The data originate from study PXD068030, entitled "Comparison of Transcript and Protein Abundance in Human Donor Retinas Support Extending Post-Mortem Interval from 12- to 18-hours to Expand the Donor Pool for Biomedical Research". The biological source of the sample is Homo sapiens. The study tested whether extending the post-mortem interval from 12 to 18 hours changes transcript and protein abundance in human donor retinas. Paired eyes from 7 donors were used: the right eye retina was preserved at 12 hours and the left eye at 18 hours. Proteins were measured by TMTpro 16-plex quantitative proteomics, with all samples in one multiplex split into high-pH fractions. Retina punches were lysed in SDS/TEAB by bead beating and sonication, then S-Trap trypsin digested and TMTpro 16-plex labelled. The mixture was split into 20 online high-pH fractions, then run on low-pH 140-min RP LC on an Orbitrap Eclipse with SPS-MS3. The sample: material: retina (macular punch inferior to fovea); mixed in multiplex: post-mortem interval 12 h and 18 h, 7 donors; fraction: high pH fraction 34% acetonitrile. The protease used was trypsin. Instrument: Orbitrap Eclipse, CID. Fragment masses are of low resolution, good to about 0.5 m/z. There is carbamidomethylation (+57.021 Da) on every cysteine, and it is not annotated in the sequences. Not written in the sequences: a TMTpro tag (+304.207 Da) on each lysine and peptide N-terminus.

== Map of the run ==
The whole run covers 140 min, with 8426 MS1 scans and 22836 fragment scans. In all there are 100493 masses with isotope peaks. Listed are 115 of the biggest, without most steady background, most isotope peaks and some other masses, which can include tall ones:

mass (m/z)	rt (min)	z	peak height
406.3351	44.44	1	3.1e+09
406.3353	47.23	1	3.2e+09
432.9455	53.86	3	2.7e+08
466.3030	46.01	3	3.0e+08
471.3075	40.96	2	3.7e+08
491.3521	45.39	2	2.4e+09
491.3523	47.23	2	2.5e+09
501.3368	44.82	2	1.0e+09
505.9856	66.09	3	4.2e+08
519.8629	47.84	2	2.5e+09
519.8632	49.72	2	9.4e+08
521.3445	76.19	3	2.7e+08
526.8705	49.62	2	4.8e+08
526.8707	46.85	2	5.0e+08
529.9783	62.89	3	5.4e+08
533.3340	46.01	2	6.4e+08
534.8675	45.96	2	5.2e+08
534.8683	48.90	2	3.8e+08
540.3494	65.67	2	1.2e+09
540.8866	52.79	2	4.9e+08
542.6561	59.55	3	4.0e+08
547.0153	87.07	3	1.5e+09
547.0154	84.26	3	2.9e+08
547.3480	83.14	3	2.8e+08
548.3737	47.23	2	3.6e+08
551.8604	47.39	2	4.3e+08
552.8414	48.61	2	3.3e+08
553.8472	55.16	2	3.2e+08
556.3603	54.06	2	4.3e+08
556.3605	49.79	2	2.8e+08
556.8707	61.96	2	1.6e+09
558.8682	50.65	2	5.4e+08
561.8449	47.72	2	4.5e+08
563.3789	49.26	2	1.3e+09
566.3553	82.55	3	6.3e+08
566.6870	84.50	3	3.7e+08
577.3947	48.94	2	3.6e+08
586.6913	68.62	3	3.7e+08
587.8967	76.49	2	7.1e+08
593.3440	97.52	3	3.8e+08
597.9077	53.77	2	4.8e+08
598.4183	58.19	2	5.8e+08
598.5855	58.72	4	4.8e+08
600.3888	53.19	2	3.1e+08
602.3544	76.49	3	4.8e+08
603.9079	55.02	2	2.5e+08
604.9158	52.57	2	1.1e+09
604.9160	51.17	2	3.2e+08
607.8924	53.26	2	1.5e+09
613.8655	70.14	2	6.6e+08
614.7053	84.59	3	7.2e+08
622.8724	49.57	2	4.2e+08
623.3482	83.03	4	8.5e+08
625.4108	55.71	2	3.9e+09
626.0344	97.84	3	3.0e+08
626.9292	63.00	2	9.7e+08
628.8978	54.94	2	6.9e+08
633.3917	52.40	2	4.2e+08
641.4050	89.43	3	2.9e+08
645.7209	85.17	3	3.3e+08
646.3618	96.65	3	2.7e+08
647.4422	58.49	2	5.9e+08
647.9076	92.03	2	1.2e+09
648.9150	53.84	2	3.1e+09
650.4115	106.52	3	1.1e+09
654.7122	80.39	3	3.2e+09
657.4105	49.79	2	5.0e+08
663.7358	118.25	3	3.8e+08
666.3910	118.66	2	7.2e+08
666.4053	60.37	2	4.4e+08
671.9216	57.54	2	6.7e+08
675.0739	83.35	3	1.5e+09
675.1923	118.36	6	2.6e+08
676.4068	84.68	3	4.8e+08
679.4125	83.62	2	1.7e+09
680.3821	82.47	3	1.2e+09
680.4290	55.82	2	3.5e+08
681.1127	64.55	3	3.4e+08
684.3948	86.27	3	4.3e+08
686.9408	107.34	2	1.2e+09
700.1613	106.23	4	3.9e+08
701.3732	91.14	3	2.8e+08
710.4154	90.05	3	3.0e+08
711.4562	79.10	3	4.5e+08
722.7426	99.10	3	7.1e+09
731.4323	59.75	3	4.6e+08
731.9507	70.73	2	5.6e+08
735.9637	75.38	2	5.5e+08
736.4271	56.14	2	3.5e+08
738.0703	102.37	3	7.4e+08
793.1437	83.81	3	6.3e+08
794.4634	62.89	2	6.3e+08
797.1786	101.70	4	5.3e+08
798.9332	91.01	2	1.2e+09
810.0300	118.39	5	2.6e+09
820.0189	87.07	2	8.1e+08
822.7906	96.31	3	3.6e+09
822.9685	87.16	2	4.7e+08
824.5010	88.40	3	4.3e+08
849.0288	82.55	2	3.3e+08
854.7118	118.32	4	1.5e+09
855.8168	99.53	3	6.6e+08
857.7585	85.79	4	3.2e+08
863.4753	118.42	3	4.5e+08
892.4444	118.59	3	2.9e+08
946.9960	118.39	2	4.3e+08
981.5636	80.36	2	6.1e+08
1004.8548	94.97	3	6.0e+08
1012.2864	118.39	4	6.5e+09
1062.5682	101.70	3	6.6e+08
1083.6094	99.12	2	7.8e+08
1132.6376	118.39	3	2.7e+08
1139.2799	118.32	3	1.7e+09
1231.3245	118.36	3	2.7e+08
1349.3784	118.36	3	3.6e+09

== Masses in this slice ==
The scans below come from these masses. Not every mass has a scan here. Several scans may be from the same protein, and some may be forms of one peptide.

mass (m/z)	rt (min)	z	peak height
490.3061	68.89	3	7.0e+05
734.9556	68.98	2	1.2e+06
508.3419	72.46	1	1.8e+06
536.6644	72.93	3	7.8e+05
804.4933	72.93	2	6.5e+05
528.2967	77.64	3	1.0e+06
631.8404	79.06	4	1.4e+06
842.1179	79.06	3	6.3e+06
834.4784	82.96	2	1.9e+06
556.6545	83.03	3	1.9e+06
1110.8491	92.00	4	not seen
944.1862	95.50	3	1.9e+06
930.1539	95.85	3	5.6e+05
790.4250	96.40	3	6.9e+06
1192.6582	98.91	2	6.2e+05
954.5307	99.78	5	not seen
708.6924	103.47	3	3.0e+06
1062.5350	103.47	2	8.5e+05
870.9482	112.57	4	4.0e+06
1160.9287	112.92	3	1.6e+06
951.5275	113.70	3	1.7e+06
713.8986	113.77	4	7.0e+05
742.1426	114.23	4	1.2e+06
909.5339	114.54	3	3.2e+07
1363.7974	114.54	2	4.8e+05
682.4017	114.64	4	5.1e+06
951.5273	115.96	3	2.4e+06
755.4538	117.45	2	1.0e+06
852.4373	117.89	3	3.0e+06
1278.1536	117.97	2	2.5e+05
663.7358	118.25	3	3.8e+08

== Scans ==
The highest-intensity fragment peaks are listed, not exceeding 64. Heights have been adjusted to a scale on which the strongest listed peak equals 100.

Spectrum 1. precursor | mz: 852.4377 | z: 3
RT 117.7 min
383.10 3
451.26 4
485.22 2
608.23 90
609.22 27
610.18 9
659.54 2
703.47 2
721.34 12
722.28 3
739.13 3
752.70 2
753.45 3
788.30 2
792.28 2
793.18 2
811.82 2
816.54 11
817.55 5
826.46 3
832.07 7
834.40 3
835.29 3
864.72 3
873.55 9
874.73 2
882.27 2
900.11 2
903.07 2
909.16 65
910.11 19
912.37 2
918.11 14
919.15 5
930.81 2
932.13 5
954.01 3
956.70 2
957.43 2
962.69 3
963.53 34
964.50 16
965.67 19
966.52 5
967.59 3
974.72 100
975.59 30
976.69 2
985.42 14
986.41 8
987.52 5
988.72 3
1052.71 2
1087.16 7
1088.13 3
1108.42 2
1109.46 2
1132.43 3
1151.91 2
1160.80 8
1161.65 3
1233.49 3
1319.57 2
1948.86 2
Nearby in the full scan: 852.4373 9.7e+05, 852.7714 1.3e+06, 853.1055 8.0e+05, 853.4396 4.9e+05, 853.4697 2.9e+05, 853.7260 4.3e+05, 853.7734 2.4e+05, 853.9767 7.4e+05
Putative IDs:
- VLDALFPCVQGGTTAIPGAFGC (90%)
Ions assigned: 383.10 [y3]; 608.23 [y6]; 609.22 [y6 13C]; 703.47 [b4]; 721.34 [y7]; 722.28 [y7 13C]; 792.28 [y8]; 816.54 [b5]; 817.55 [b5 13C]; 832.07 [b13(2+)]; 873.55 [b14-H2O(2+)]; 909.16 [b15-H2O(2+)]; 918.11 [b15(2+)]; 963.53 [b6]; 964.50 [b6 13C]; 965.67 [b16-H2O(2+)]; 974.72 [b16(2+)]; 1087.16 [b19(2+)]; 1108.42 [y12]; 1160.80 [b20(2+)]; 1319.57 [b9]

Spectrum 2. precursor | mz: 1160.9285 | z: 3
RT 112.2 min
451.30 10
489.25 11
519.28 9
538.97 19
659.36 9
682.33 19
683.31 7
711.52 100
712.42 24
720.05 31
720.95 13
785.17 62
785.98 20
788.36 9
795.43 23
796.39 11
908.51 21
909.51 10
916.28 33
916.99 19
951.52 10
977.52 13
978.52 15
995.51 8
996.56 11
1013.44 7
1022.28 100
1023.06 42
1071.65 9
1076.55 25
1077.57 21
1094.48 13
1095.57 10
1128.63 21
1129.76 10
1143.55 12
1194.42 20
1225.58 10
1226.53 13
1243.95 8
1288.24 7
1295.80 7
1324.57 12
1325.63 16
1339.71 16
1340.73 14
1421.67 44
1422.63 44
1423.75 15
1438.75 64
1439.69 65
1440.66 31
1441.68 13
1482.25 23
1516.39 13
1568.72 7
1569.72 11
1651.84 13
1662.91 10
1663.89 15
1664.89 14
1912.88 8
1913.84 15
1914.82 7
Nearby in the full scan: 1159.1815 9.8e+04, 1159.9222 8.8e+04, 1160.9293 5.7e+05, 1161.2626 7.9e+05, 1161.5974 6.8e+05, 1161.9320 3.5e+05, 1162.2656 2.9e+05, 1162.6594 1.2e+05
Putative IDs:
- VDYILSVMNVPDFDFPPEFYEHAK (99%)
Ions assigned: 451.30 [y1]; 519.28 [b2]; 659.36 [y3]; 682.33 [b3]; 683.31 [b3 13C]; 711.52 [y9(2+)]; 720.05 [b10(2+)]; 785.17 [y10(2+)]; 788.36 [y4]; 795.43 [b4]; 796.39 [b4 13C]; 908.51 [b5]; 909.51 [b5 13C]; 916.28 [y12(2+)]; 951.52 [y5]; 977.52 [b6-H2O]; 995.51 [b6]; 1022.28 [y14(2+)]; 1071.65 [y15(2+)]; 1076.55 [b7-H2O]; 1077.57 [b7-H2O 13C]; 1094.48 [b7]; 1095.57 [b7 13C]; 1128.63 [y16(2+)]; 1194.42 [y17(2+)]; 1225.58 [b8]; 1243.95 [y18(2+)]; 1324.57 [y8]; 1339.71 [b9]; 1340.73 [b9 13C]; 1421.67 [y9]; 1422.63 [y9 13C]; 1438.75 [b10]; 1439.69 [b10 13C]; 1568.72 [y10]; 1912.88 [b14]

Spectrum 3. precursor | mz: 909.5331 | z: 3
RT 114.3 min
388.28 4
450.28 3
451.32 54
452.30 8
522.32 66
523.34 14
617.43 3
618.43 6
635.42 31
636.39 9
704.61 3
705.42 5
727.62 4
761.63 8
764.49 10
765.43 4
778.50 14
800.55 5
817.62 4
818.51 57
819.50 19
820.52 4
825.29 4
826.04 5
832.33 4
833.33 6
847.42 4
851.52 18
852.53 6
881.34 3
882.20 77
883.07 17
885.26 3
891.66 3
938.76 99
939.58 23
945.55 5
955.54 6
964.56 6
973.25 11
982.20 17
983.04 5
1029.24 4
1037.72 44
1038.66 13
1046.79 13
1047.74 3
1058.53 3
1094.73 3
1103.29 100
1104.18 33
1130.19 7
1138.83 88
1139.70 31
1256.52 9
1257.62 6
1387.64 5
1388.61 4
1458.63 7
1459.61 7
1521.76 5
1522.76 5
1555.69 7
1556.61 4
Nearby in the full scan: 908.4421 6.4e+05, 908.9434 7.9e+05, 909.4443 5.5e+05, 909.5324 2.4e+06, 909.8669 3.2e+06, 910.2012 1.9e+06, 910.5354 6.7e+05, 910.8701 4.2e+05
Putative IDs:
- SLLSIPNTDYIQLLSEIAK (99%)
Ions assigned: 451.32 [y1]; 452.30 [y1 13C]; 522.32 [y2]; 523.34 [y2 13C]; 617.43 [y3-H2O]; 635.42 [y3]; 636.39 [y3 13C]; 705.42 [b4]; 761.63 [b11(2+)]; 764.49 [y4]; 765.43 [y4 13C]; 800.55 [b5-H2O]; 818.51 [b5]; 819.50 [b5 13C]; 851.52 [y5]; 852.53 [y5 13C]; 882.20 [b13(2+)]; 938.76 [b14(2+)]; 964.56 [y6]; 973.25 [b15-H2O(2+)]; 982.20 [b15(2+)]; 1037.72 [b16-H2O(2+)]; 1046.79 [b16(2+)]; 1103.29 [b17(2+)]; 1138.83 [b18(2+)]; 1521.76 [b11]; 1522.76 [b11 13C]

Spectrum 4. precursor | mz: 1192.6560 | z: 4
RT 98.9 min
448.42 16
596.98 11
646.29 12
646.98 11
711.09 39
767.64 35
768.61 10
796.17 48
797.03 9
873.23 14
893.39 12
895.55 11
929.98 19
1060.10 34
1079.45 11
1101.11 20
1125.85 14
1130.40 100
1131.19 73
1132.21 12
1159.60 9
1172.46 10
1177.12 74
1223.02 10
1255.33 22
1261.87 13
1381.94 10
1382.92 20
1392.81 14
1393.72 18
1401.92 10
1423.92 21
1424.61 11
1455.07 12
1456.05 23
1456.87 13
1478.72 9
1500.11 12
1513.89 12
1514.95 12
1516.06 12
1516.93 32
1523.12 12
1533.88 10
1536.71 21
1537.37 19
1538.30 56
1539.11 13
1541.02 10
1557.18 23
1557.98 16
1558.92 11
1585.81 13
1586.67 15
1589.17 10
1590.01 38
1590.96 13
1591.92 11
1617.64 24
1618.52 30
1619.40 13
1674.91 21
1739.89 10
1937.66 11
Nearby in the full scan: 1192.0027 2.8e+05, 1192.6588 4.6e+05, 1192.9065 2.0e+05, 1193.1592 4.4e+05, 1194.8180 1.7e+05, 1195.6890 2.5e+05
Putative IDs:
- TGKPLSVELGPGIM(ox)GAIFDGIQRPLSDISSQTQSIYIPR with an M+1 precursor (30%)
- TGKPLSVELGPGIM(ox)GAIFDGIQRPLSDISSQTQ(deam)SIYIPR (20%)
- TGKPLSVELGPGIM(ox)GAIFDGIQRPLSDISSQ(deam)TQSIYIPR (15%)
- TGKPLSVELGPGIM(ox)GAIFDGIQ(deam)RPLSDISSQTQSIYIPR (15%)
Ions assigned (best match): 448.42 [b3(2+)]; 596.98 [b6(2+) or y10(2+)]; 711.09 [b8(2+)]; 767.64 [b9(2+)]; 796.17 [b10(2+)]; 895.55 [b3]; 1125.85 [b27(3+)]; 1130.40 [y20(2+)]; 1159.60 [y32(3+)]; 1381.94 [y25(2+)]; 1392.81 [y12]; 1516.06 [b9-H2O]; 1516.93 [b9-NH3]; 1533.88 [b9]; 1589.17 [y29(2+)]; 1617.64 [y30(2+)]

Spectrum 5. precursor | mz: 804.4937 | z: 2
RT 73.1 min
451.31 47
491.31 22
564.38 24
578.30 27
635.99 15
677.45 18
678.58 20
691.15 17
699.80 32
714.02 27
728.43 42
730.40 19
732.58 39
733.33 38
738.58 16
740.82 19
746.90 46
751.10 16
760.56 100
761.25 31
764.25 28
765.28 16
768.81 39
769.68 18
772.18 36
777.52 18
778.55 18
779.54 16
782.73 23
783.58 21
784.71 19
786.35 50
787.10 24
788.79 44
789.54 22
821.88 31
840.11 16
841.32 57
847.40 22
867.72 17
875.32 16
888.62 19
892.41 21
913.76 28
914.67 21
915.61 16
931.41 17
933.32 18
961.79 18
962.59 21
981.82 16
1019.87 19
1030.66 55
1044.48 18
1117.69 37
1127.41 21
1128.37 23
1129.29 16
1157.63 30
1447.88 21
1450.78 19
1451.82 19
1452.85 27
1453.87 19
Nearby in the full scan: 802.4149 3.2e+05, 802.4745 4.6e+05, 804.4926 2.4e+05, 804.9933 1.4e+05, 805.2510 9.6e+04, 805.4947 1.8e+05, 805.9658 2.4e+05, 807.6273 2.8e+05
Putative IDs:
- WSPQQLLK (98%)
Ions assigned: 451.31 [y1]; 491.31 [b1]; 564.38 [y2]; 578.30 [b2]; 677.45 [y3]; 786.35 [b4-NH3]; 931.41 [b5]; 1030.66 [y6]; 1044.48 [b6]; 1117.69 [y7]; 1157.63 [b7]

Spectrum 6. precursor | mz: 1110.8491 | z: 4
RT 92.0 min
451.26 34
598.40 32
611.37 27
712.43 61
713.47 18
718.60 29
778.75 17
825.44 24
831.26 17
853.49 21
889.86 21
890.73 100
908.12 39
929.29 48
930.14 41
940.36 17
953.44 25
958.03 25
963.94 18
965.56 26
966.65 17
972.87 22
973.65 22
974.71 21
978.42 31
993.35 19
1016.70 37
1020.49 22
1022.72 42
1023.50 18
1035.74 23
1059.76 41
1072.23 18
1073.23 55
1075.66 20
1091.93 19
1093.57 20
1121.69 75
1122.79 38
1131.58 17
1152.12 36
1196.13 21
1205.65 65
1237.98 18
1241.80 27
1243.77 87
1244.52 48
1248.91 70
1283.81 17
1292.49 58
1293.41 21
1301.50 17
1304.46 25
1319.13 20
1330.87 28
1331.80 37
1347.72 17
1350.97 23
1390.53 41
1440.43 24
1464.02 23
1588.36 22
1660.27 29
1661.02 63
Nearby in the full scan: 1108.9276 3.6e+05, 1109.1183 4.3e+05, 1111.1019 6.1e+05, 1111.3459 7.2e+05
Putative IDs:
- AYLTVLGVPEKPQISGFSSPVM(ox)EGDLM(ox)QLTCK (99%)
Ions assigned: 451.26 [y1]; 611.37 [y2]; 712.43 [y3]; 713.47 [y3 13C]; 825.44 [y4]; 890.73 [b11(2+)]; 953.44 [y5]; 965.56 [b6]; 966.65 [b6 13C]; 1016.70 [y15(2+)]; 1022.72 [b7]; 1059.76 [b14(2+)]; 1121.69 [b8]; 1122.79 [b8 13C]; 1131.58 [b16(2+)]; 1205.65 [b17(2+)]; 1248.91 [b18(2+)]; 1292.49 [b19(2+)]; 1301.50 [y30(3+)]; 1347.72 [b10]; 1390.53 [b21(2+)]; 1464.02 [b22(2+)]; 1660.27 [y24(2+)]

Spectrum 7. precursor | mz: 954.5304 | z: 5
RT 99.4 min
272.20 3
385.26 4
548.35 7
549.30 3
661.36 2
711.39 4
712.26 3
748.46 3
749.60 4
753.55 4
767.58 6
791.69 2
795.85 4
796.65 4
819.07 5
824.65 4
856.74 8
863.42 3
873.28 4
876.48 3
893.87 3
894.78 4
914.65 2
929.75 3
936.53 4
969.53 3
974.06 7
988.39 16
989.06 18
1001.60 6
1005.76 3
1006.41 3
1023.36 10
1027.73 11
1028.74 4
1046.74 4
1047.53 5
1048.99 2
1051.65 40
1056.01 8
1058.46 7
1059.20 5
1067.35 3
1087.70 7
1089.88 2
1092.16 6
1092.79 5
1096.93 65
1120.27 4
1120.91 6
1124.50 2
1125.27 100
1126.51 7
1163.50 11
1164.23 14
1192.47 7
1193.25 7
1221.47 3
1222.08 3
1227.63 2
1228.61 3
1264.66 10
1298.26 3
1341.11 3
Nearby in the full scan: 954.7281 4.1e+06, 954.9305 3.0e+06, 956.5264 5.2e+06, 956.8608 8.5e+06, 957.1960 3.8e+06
Putative IDs:
- TGKPLSVELGPGIM(ox)GAIFDGIQRPLSDISSQTQSIYIPR with an M+2 precursor (95%)
Ions assigned: 272.20 [y2]; 385.26 [y3]; 548.35 [y4]; 549.30 [y4 13C]; 661.36 [y5]; 748.46 [y6]; 876.48 [y7]; 988.39 [b23(3+)]; 1163.50 [b28(3+)]

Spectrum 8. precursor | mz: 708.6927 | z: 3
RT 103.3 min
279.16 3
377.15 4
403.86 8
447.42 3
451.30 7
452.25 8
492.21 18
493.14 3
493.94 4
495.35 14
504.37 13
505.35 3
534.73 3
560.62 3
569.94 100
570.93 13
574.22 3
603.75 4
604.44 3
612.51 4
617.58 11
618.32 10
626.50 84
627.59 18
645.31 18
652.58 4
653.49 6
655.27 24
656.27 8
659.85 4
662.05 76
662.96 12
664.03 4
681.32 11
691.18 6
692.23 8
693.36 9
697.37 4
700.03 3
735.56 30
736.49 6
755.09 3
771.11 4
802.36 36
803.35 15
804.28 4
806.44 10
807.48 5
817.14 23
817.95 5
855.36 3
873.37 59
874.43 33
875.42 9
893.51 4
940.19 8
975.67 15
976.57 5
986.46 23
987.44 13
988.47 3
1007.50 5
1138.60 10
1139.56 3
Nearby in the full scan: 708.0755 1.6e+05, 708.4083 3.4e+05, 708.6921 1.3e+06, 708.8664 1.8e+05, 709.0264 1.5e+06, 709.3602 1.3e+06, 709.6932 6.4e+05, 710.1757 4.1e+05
Putative IDs:
- TVGMLSNMIAFYDMAR (99%)
Ions assigned: 377.15 [y3]; 403.86 [b5(2+)]; 492.21 [y4]; 493.14 [y4 13C]; 493.94 [y8(2+)]; 504.37 [b7(2+)]; 569.94 [b8(2+)]; 617.58 [b9-H2O(2+)]; 626.50 [b9(2+)]; 655.27 [y5]; 656.27 [y5 13C]; 659.85 [y11(2+)]; 662.05 [b10(2+)]; 693.36 [b4]; 735.56 [b11(2+)]; 802.36 [y6]; 803.35 [y6 13C]; 806.44 [b5]; 807.48 [b5 13C]; 817.14 [b12(2+)]; 855.36 [y7-H2O]; 873.37 [y7]; 893.51 [b6]; 940.19 [b14(2+)]; 975.67 [b15(2+)]; 986.46 [y8]; 987.44 [y8 13C]; 1007.50 [b7]; 1138.60 [b8]; 1139.56 [b8 13C]

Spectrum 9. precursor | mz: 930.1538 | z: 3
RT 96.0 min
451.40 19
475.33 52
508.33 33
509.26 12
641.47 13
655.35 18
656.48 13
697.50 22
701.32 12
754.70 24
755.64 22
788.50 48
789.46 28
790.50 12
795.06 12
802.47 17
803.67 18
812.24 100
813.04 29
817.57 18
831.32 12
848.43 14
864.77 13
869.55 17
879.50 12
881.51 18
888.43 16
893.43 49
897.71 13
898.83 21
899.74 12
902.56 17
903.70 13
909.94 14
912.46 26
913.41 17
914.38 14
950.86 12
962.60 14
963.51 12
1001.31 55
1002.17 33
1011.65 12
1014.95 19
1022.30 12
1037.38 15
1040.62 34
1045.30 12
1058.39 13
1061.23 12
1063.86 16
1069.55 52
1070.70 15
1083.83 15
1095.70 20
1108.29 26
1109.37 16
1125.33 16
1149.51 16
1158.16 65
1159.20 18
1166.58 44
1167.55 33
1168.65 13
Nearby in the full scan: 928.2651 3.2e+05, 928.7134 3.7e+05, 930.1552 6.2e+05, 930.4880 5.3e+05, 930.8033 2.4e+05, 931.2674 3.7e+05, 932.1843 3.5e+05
Putative IDs:
- AVPESPPLWNNIGM(ox)CFFGK (99%)
Ions assigned: 451.40 [y1]; 475.33 [b2]; 508.33 [y2]; 509.26 [y2 13C]; 641.47 [b9(2+)]; 655.35 [y3]; 697.50 [y9(2+)]; 788.50 [b5]; 789.46 [b5 13C]; 802.47 [y4]; 812.24 [b12(2+)]; 962.60 [y5]; 1001.31 [y14(2+)]; 1095.70 [b8]; 1149.51 [y7-NH3]; 1166.58 [y7]; 1167.55 [y7 13C]

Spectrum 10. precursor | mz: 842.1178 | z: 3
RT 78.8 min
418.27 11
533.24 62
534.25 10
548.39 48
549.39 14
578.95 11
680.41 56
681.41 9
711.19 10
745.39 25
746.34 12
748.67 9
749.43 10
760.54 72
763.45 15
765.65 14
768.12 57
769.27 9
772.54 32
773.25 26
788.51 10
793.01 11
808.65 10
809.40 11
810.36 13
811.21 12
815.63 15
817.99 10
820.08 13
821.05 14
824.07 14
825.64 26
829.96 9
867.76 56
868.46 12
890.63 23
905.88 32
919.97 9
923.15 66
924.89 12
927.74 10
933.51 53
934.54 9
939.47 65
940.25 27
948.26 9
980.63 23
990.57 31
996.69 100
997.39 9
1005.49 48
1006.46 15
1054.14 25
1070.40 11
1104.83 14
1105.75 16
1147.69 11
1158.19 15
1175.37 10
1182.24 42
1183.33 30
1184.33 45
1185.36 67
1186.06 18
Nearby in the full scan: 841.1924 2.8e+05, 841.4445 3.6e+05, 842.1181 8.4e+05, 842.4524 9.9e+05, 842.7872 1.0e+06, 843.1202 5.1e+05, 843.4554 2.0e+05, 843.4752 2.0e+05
Putative IDs:
- LFDYFPKPYPN(deam)SEAAR (98%)
Ions assigned: 418.27 [b1]; 533.24 [y5]; 534.25 [y5 13C]; 680.41 [b3]; 681.41 [b3 13C]; 745.39 [y7]; 746.34 [y7 13C]; 760.54 [b7(2+)]; 768.12 [y11(2+)]; 890.63 [b9(2+)]; 923.15 [y13(2+)]; 939.47 [b10(2+)]; 980.63 [y14(2+)]; 990.57 [b5]; 996.69 [b11(2+)]; 1005.49 [y9]; 1006.46 [y9 13C]; 1054.14 [y15(2+)]; 1104.83 [b13(2+)]

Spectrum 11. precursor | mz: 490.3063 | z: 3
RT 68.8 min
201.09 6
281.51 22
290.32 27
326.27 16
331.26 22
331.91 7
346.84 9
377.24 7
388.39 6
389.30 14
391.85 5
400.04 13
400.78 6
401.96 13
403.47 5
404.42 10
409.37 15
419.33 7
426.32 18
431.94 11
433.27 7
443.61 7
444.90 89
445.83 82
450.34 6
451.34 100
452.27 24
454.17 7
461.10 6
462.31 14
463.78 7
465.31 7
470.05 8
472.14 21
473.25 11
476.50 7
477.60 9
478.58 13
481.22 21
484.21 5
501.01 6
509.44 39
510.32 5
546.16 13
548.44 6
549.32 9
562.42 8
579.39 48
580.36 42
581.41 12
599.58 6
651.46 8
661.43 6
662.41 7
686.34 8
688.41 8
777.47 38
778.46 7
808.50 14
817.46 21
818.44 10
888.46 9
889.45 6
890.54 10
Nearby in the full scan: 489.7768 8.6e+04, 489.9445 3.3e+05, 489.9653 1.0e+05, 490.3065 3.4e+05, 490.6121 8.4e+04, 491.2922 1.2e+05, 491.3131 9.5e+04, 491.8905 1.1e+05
Putative IDs:
- PFLDIQK (99%)
Ions assigned: 290.32 [y2(2+)]; 346.84 [y3(2+)]; 389.30 [b4(2+)]; 404.42 [y4(2+)]; 451.34 [y1]; 452.27 [y1 13C]; 461.10 [y5(2+)]; 549.32 [b2]; 562.42 [y2-NH3]; 579.39 [y2]; 662.41 [b3]; 777.47 [b4]; 778.46 [b4 13C]; 890.54 [b5]

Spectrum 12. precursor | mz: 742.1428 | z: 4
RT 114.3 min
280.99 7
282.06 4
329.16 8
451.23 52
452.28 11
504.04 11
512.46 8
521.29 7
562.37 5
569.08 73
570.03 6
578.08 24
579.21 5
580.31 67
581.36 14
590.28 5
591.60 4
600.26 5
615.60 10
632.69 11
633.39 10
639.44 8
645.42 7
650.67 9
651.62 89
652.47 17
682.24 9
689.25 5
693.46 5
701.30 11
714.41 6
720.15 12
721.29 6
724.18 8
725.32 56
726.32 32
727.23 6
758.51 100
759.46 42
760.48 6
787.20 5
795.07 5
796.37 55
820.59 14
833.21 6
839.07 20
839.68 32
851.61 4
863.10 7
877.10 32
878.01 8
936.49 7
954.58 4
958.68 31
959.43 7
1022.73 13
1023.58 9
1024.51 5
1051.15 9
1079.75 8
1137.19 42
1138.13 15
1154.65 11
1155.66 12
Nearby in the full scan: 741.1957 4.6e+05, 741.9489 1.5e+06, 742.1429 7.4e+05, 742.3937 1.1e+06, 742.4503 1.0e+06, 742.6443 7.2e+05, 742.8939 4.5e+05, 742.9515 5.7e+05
Putative IDs:
- SGTTWVSQILDM(ox)IYQGGDLEK (90%)
Ions assigned: 451.23 [y1]; 452.28 [y1 13C]; 562.37 [y2-H2O]; 580.31 [y2]; 581.36 [y2 13C]; 633.39 [b4-H2O]; 693.46 [y3]; 795.07 [y11(2+)]; 820.59 [b12(2+)]; 851.61 [y12(2+)]; 877.10 [b13(2+)]; 936.49 [b6]; 958.68 [b14(2+)]; 1022.73 [b15(2+)]; 1051.15 [b16(2+)]; 1079.75 [b17(2+)]; 1137.19 [b18(2+)]

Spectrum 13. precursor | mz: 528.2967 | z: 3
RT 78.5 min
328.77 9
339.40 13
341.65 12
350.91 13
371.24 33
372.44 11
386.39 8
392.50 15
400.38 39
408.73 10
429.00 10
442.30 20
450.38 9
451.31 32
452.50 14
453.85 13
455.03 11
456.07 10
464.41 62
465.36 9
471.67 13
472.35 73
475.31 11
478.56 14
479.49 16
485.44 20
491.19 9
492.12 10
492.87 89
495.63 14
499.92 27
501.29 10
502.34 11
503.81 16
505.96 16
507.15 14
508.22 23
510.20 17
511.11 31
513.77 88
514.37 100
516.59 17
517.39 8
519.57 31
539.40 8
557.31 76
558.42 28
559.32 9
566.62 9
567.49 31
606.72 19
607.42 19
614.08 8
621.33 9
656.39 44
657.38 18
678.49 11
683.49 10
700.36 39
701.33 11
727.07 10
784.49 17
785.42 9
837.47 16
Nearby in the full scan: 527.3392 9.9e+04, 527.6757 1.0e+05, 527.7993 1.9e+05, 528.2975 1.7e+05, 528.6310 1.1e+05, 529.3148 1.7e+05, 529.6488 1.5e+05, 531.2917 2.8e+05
Putative IDs:
- FTM(ox)VQVWPVR (99%)
Ions assigned: 328.77 [y5(2+)]; 371.24 [y3]; 442.30 [y7(2+)]; 464.41 [b5(2+)]; 513.77 [b6(2+)]; 539.40 [y4-H2O]; 557.31 [y4]; 558.42 [y4 13C]; 656.39 [y5]; 657.38 [y5 13C]; 700.36 [b3]; 701.33 [b3 13C]; 784.49 [y6]; 785.42 [y6 13C]

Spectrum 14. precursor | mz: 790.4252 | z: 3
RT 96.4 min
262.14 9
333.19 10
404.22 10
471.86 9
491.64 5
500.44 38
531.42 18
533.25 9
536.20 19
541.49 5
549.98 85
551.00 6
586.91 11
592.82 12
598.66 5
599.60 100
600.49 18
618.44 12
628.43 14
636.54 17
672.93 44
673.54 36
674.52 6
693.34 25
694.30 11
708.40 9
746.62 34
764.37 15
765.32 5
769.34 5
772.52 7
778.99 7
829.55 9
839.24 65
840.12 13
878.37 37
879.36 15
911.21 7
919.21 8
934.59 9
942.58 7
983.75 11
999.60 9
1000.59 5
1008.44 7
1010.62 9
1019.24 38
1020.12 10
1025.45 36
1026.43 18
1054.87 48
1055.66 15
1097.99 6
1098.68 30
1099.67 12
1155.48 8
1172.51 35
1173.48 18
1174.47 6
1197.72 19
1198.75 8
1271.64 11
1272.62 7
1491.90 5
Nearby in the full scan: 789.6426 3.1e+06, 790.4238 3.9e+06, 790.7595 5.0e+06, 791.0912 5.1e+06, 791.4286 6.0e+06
Putative IDs:
- LISPNLGVVFFNACEAASR (99%)
Ions assigned: 262.14 [y2]; 333.19 [y3]; 404.22 [y4]; 471.86 [b6(2+)]; 500.44 [b7(2+)]; 531.42 [b2]; 533.25 [y5]; 549.98 [b8(2+)]; 586.91 [y10(2+)]; 599.60 [b9(2+)]; 618.44 [b3]; 636.54 [y11(2+)]; 672.93 [b10(2+)]; 693.34 [y6]; 694.30 [y6 13C]; 746.62 [b11(2+)]; 764.37 [y7]; 765.32 [y7 13C]; 829.55 [b5]; 839.24 [b13(2+)]; 878.37 [y8]; 879.36 [y8 13C]; 919.21 [b14(2+)]; 942.58 [b6]; 983.75 [b15(2+)]; 999.60 [b7]; 1000.59 [b7 13C]; 1008.44 [y9-NH3]; 1019.24 [b16(2+)]; 1025.45 [y9]; 1026.43 [y9 13C]; 1054.87 [b17(2+)]; 1097.99 [b18(2+)]; 1098.68 [b8]; 1099.67 [b8 13C]; 1155.48 [y10-NH3]; 1172.51 [y10]; 1173.48 [y10 13C]; 1197.72 [b9]; 1198.75 [b9 13C]; 1271.64 [y11]; 1272.62 [y11 13C]; 1491.90 [b11]

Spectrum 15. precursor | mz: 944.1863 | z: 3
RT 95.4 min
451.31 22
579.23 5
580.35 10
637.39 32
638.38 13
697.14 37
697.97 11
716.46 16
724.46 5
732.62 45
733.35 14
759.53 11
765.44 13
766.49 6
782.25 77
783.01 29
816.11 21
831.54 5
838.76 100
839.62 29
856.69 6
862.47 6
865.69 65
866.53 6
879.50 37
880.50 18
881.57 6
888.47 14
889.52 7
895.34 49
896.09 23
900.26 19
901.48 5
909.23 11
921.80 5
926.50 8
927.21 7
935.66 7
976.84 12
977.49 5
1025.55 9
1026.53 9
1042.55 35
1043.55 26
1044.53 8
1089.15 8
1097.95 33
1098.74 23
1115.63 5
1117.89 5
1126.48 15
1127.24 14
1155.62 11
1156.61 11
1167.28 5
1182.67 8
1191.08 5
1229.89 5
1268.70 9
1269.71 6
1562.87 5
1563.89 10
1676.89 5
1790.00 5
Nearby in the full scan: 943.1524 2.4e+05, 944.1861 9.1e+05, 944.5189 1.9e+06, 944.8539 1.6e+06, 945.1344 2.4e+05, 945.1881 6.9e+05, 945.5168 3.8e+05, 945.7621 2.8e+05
Putative IDs:
- CNPLVNLNYAVLLYNQGEK (99%)
Ions assigned: 451.31 [y1]; 579.23 [b2]; 580.35 [y2]; 637.39 [y3]; 638.38 [y3 13C]; 697.14 [b9(2+)]; 732.62 [b10(2+)]; 765.44 [y4]; 766.49 [y4 13C]; 782.25 [b11(2+)]; 838.76 [b12(2+)]; 862.47 [y5-NH3]; 879.50 [y5]; 880.50 [y5 13C]; 888.47 [b5]; 889.52 [b5 13C]; 895.34 [b13(2+)]; 976.84 [b14(2+)]; 1025.55 [y6-NH3]; 1042.55 [y6]; 1043.55 [y6 13C]; 1097.95 [b16(2+)]; 1115.63 [b7]; 1126.48 [b17(2+) or y17(2+)]; 1155.62 [y7]; 1191.08 [b18(2+)]; 1268.70 [y8]; 1269.71 [y8 13C]; 1562.87 [b11]

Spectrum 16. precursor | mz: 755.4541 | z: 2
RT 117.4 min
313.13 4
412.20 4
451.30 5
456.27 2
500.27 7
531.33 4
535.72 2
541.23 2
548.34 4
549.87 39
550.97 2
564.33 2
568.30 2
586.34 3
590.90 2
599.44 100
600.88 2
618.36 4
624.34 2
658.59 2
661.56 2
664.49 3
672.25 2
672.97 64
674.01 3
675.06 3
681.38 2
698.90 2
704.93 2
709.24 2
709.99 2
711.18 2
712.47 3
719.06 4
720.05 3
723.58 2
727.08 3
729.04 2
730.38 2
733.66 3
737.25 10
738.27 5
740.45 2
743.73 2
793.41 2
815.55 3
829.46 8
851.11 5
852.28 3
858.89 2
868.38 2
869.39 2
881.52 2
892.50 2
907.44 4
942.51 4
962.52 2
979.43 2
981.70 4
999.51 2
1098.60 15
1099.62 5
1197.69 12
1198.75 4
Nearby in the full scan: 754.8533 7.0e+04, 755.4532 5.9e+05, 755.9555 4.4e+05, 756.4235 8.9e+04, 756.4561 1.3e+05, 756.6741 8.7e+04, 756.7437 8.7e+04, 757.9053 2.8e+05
Relative to scan 14, the neutral mass is about 859.36 Da lighter. The peaks in common include scan 14's b2, b3, b5, b6, b7, b8 and b9. Shifted by that mass: that scan's y10 to 313.13 (y2 here), y11 to 412.20 (y3 here).
Putative IDs:
- LISPNLGVVFF (90%)
Ions assigned: 313.13 [y2]; 412.20 [y3]; 531.33 [b2]; 568.30 [y5]; 618.36 [b3]; 681.38 [y6]; 829.46 [b5]; 892.50 [y8]; 942.51 [b6]; 962.52 [y9-NH3]; 979.43 [y9]; 999.51 [b7]; 1098.60 [b8]; 1099.62 [b8 13C]; 1197.69 [b9]; 1198.75 [b9 13C]

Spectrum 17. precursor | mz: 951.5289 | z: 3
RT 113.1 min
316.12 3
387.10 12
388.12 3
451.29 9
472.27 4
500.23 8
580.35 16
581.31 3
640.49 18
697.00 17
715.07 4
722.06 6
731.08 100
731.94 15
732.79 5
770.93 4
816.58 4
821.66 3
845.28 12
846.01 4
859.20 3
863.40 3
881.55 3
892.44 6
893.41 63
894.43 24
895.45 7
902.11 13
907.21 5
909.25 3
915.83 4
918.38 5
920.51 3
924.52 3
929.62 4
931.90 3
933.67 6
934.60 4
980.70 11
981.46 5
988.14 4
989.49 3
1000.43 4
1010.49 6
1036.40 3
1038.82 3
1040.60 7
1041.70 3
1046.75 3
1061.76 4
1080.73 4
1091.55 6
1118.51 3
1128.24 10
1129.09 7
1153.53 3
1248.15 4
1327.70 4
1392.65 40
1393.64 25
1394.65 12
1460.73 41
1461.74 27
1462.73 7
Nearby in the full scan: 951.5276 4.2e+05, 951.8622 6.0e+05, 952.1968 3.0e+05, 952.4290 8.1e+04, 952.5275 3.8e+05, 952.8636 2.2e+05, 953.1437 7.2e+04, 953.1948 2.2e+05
Putative IDs:
- ICMAIPAM(ox)AIPPLIMDTLEK (90%)
Ions assigned: 451.29 [y1]; 580.35 [y2]; 581.31 [y2 13C]; 640.49 [b9(2+)]; 697.00 [b10(2+)]; 731.08 [y10(2+)]; 892.44 [y5-NH3]; 893.41 [b5]; 894.43 [b5 13C]; 907.21 [b14(2+)]; 931.90 [y14(2+)]; 980.70 [y15(2+)]; 1040.60 [y6]; 1041.70 [y6 13C]; 1080.73 [b17(2+)]; 1128.24 [b18-H2O(2+)]; 1153.53 [y7]; 1392.65 [b10]; 1393.64 [b10 13C]; 1460.73 [y10]; 1461.74 [y10 13C]

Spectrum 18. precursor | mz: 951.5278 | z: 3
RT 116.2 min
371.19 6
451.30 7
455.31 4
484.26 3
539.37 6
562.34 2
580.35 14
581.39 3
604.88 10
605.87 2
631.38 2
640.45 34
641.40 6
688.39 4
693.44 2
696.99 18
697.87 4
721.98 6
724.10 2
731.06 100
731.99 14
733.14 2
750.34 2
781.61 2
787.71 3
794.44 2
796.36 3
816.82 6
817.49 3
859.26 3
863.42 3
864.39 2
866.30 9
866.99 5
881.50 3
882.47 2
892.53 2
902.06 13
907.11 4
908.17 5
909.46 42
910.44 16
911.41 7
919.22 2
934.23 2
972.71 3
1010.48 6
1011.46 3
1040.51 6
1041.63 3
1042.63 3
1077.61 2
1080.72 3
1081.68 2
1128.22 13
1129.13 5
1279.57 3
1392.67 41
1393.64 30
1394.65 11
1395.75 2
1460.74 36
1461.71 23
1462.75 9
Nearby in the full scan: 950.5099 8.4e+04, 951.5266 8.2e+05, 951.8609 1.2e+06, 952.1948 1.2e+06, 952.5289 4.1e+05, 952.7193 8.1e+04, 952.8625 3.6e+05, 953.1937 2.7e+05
Same precursor as scan 17, but 3 min later. A modification may sit on another residue here, which would move the fragments between the two sites. Recurring here: that scan's b10(2+), b14(2+), b17(2+), y1, y2, y6, y10 and y10(2+).
Putative IDs:
- ICM(ox)AIPAMAIPPLIMDTLEK (98%)
Ions assigned: 451.30 [y1]; 580.35 [y2]; 581.39 [y2 13C]; 604.88 [b8(2+)]; 640.45 [b9(2+)]; 693.44 [y3]; 696.99 [b10(2+)]; 731.06 [y10(2+)]; 794.44 [y4]; 796.36 [b4]; 907.11 [b14(2+)]; 909.46 [y5 or b5]; 1040.51 [y6]; 1041.63 [y6 13C]; 1077.61 [b7]; 1080.72 [b17(2+)]; 1128.22 [b18-H2O(2+)]; 1279.57 [b9]; 1392.67 [b10]; 1393.64 [b10 13C]; 1460.74 [y10]; 1461.71 [y10 13C]

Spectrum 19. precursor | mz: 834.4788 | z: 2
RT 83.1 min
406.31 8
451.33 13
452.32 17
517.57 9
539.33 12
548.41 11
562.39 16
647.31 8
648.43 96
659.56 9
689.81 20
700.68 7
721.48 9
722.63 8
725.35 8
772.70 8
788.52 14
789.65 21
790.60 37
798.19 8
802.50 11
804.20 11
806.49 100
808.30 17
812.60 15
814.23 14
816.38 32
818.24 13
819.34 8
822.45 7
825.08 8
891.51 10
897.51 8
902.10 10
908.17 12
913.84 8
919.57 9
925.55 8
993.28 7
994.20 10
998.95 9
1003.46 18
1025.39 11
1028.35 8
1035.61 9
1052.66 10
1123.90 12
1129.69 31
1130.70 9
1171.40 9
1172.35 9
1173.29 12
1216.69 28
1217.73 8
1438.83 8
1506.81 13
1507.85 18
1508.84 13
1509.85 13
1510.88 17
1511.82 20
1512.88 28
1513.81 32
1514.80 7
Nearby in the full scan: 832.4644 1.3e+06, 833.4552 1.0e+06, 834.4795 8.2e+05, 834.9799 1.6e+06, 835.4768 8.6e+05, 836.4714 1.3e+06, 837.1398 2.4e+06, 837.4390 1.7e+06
Putative IDs:
- FSPLMTAAVLGTR (90%)
Ions assigned: 452.32 [b1]; 539.33 [b2]; 721.48 [a4]; 788.52 [y8]; 919.57 [y9]; 1052.66 [b7]; 1129.69 [y11]; 1130.70 [y11 13C]; 1216.69 [y12]; 1217.73 [y12 13C]

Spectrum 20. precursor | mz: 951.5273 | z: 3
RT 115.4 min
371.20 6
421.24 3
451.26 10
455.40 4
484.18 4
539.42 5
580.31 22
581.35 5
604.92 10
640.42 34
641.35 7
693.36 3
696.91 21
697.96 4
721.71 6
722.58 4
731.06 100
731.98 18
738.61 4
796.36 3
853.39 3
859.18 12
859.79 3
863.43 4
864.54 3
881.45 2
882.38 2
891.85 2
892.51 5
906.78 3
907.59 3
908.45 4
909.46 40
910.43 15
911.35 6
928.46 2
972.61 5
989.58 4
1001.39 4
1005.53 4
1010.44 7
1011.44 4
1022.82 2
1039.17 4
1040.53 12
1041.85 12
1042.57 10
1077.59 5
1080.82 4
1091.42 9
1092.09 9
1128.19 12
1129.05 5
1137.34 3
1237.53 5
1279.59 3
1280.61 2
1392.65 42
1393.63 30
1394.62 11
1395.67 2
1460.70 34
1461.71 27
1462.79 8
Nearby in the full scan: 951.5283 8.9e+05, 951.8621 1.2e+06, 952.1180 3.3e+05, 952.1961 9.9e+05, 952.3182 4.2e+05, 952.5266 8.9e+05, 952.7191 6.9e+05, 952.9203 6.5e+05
The same precursor as scan 18. Shared peaks include scan 18's b10, b10(2+), y1, y2, y3, y6, y10 and y10(2+).
Putative IDs:
- ICM(ox)AIPAMAIPPLIMDTLEK (98%)
Ions assigned: 451.26 [y1]; 580.31 [y2]; 581.35 [y2 13C]; 604.92 [b8(2+)]; 640.42 [b9(2+)]; 693.36 [y3]; 696.91 [b10(2+)]; 731.06 [y10(2+)]; 796.36 [b4]; 881.45 [a5]; 909.46 [y5 or b5]; 1040.53 [y6]; 1077.59 [b7]; 1128.19 [b18-H2O(2+)]; 1279.59 [b9]; 1280.61 [b9 13C]; 1392.65 [b10]; 1393.63 [b10 13C]; 1460.70 [y10]; 1461.71 [y10 13C]

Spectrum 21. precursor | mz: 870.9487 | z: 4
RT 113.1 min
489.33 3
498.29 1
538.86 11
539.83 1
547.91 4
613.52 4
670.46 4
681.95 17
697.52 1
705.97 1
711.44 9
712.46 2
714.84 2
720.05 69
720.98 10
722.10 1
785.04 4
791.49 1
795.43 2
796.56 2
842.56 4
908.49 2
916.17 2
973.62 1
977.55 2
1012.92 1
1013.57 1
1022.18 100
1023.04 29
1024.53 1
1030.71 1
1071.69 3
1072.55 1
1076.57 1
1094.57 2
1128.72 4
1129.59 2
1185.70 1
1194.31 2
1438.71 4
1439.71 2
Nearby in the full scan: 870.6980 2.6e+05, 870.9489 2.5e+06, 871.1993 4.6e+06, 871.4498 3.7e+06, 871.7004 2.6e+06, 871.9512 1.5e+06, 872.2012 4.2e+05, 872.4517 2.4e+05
Same neutral mass as scan 2, at another charge. The peaks in common include that scan's b10, b10(2+), y9(2+), y10(2+), y14(2+), y15(2+), y16(2+) and y17(2+).
Putative IDs:
- VDYILSVMNVPDFDFPPEFYEHAK (99%)
Ions assigned: 538.86 [b7-H2O(2+)]; 547.91 [b7(2+)]; 613.52 [b8(2+)]; 670.46 [b9(2+)]; 681.95 [y14(3+)]; 711.44 [y9(2+)]; 720.05 [b10(2+)]; 785.04 [y10(2+)]; 795.43 [b4]; 842.56 [y11(2+)]; 908.49 [b5]; 977.55 [b6-H2O]; 1022.18 [y14(2+)]; 1071.69 [y15(2+)]; 1128.72 [y16(2+)]; 1194.31 [y17(2+)]; 1438.71 [b10]; 1439.71 [b10 13C]

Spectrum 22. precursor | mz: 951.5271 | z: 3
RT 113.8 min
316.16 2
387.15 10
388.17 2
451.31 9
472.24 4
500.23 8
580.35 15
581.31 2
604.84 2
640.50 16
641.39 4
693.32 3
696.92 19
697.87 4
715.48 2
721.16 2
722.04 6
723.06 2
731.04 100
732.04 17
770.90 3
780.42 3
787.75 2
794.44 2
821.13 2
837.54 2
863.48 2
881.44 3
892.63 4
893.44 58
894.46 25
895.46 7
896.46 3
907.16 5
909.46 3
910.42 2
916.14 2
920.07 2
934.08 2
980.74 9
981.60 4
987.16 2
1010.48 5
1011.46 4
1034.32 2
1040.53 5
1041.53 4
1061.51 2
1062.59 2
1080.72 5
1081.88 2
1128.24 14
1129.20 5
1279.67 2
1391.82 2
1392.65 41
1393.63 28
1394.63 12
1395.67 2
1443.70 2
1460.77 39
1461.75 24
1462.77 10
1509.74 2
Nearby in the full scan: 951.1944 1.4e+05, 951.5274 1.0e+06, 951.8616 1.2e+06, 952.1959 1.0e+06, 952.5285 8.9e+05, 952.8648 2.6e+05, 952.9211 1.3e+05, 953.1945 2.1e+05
Same precursor as scan 20, but 2 min earlier. A modification may sit on another residue here, which would move the fragments between the two sites. Recurring here: scan 20's b10, b10(2+), y1, y2, y3, y6, y10 and y10(2+).
Putative IDs:
- ICMAIPAM(ox)AIPPLIMDTLEK (99%)
Ions assigned: 451.31 [y1]; 580.35 [y2]; 581.31 [y2 13C]; 640.50 [b9(2+)]; 693.32 [y3]; 696.92 [b10(2+)]; 731.04 [y10(2+)]; 780.42 [b4]; 794.44 [y4]; 893.44 [b5]; 894.46 [b5 13C]; 907.16 [b14(2+)]; 909.46 [y5]; 980.74 [y15(2+)]; 1040.53 [y6]; 1061.51 [b7]; 1080.72 [b17(2+)]; 1128.24 [b18-H2O(2+)]; 1279.67 [b9]; 1392.65 [b10]; 1393.63 [b10 13C]; 1460.77 [y10]; 1461.75 [y10 13C]

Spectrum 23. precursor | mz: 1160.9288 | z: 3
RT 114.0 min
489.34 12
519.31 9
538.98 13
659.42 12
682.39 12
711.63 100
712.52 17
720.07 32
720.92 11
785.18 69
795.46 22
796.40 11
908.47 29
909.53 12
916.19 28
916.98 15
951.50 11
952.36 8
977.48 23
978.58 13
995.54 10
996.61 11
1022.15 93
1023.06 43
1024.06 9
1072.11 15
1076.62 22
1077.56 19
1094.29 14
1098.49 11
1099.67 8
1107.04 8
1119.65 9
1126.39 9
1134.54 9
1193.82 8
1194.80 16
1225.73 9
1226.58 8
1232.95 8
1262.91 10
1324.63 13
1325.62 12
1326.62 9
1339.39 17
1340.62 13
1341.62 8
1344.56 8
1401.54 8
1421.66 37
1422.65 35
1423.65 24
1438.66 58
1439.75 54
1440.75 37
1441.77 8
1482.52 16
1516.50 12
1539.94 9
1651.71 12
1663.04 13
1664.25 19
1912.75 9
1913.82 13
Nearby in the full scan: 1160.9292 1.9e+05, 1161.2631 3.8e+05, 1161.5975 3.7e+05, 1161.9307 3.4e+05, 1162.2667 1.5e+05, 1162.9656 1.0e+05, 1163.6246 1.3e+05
Same precursor as scan 2, but 2 min later. Shared peaks include that scan's y3, y5, y8, y9, y9(2+), y10(2+), y12(2+) and y14(2+).
Putative IDs:
- VDYILSVMNVPDFDFPPEFYEHAK (99%)
Ions assigned: 519.31 [b2]; 659.42 [y3]; 682.39 [b3]; 711.63 [y9(2+)]; 720.07 [b10(2+)]; 785.18 [y10(2+)]; 795.46 [b4]; 796.40 [b4 13C]; 908.47 [b5]; 909.53 [b5 13C]; 916.19 [y12(2+)]; 951.50 [y5]; 977.48 [b6-H2O]; 978.58 [b6-H2O 13C]; 995.54 [b6]; 1022.15 [y14(2+)]; 1076.62 [b7-H2O]; 1077.56 [b7-H2O 13C]; 1098.49 [y6]; 1099.67 [y6 13C]; 1193.82 [y17(2+)]; 1225.73 [b8]; 1226.58 [b8 13C]; 1324.63 [y8]; 1325.62 [y8 13C]; 1421.66 [y9]; 1422.65 [y9 13C]; 1438.66 [b10]; 1439.75 [b10 13C]; 1912.75 [b14]

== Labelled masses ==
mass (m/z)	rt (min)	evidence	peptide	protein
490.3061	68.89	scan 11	PFLDIQK	NDUFS5
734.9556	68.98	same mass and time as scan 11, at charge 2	PFLDIQK	NDUFS5
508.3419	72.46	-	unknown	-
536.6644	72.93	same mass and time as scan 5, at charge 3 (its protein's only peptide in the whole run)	WSPQQLLK	EIF2AK4 (rests on one peptide)
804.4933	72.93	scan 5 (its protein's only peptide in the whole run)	WSPQQLLK	EIF2AK4 (rests on one peptide)
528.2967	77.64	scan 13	FTM(ox)VQVWPVR	ATP6V1A
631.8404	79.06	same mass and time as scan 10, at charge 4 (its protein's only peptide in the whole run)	LFDYFPKPYPN(deam)SEAAR	CYC1 (rests on one peptide)
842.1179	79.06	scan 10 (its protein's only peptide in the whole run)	LFDYFPKPYPN(deam)SEAAR	CYC1 (rests on one peptide)
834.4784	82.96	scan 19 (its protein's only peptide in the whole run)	FSPLMTAAVLGTR	PDXDC1 (rests on one peptide)
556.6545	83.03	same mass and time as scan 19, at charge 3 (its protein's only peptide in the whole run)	FSPLMTAAVLGTR	PDXDC1 (rests on one peptide)
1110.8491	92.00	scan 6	AYLTVLGVPEKPQISGFSSPVM(ox)EGDLM(ox)QLTCK	CADM2
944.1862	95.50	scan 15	CNPLVNLNYAVLLYNQGEK	BBS4
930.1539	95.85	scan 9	AVPESPPLWNNIGM(ox)CFFGK	BBS4
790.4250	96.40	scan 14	LISPNLGVVFFNACEAASR	MAP1S
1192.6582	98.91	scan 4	TGKPLSVELGPGIM(ox)GAIFDGIQRPLSDISSQTQSIYIPR with an M+1 precursor (only a guess)	ATP6V1A, if the peptide is right
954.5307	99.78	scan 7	TGKPLSVELGPGIM(ox)GAIFDGIQRPLSDISSQTQSIYIPR with an M+2 precursor	ATP6V1A
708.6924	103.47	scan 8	TVGMLSNMIAFYDMAR	ATP6V1A
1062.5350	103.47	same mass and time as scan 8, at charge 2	TVGMLSNMIAFYDMAR	ATP6V1A
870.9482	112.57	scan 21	VDYILSVMNVPDFDFPPEFYEHAK	GNAS
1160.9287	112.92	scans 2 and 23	VDYILSVMNVPDFDFPPEFYEHAK	GNAS
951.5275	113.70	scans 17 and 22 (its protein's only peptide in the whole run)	ICMAIPAM(ox)AIPPLIMDTLEK	SFXN3 (rests on one peptide)
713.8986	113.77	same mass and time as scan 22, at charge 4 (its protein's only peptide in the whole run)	ICMAIPAM(ox)AIPPLIMDTLEK	SFXN3 (rests on one peptide)
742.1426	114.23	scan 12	SGTTWVSQILDM(ox)IYQGGDLEK	SULT1A1 (or a close relative)
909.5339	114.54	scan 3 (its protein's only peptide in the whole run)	SLLSIPNTDYIQLLSEIAK	PRKRA (rests on one peptide)
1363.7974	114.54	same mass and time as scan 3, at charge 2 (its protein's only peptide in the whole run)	SLLSIPNTDYIQLLSEIAK	PRKRA (rests on one peptide)
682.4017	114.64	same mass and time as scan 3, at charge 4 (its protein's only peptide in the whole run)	SLLSIPNTDYIQLLSEIAK	PRKRA (rests on one peptide)
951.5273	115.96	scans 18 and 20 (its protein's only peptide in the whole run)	ICM(ox)AIPAMAIPPLIMDTLEK	SFXN3 (rests on one peptide)
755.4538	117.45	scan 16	LISPNLGVVFF	MAP1S
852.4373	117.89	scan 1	VLDALFPCVQGGTTAIPGAFGC	ATP6V1A
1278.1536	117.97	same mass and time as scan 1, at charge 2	VLDALFPCVQGGTTAIPGAFGC	ATP6V1A
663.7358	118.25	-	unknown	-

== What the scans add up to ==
- Scans 1, 7, 8 and 13: 4 peptides of V-type proton ATPase catalytic subunit A (ATP6V1A, P38606). These scans cover residues 82-120, 203-212, 233-254 and 537-552 of its 617 residues. Scan 4 may belong here too.
- Scans 9 and 15: 2 peptides of BBSome complex member BBS4 (BBS4, Q96RK4). These scans cover residues 265-283 and 370-388 of its 519 residues.
- Scans 14 and 16: 2 peptides of Microtubule-associated protein 1S (MAP1S, Q66K74). These scans cover residues 329-347 of its 1059 residues.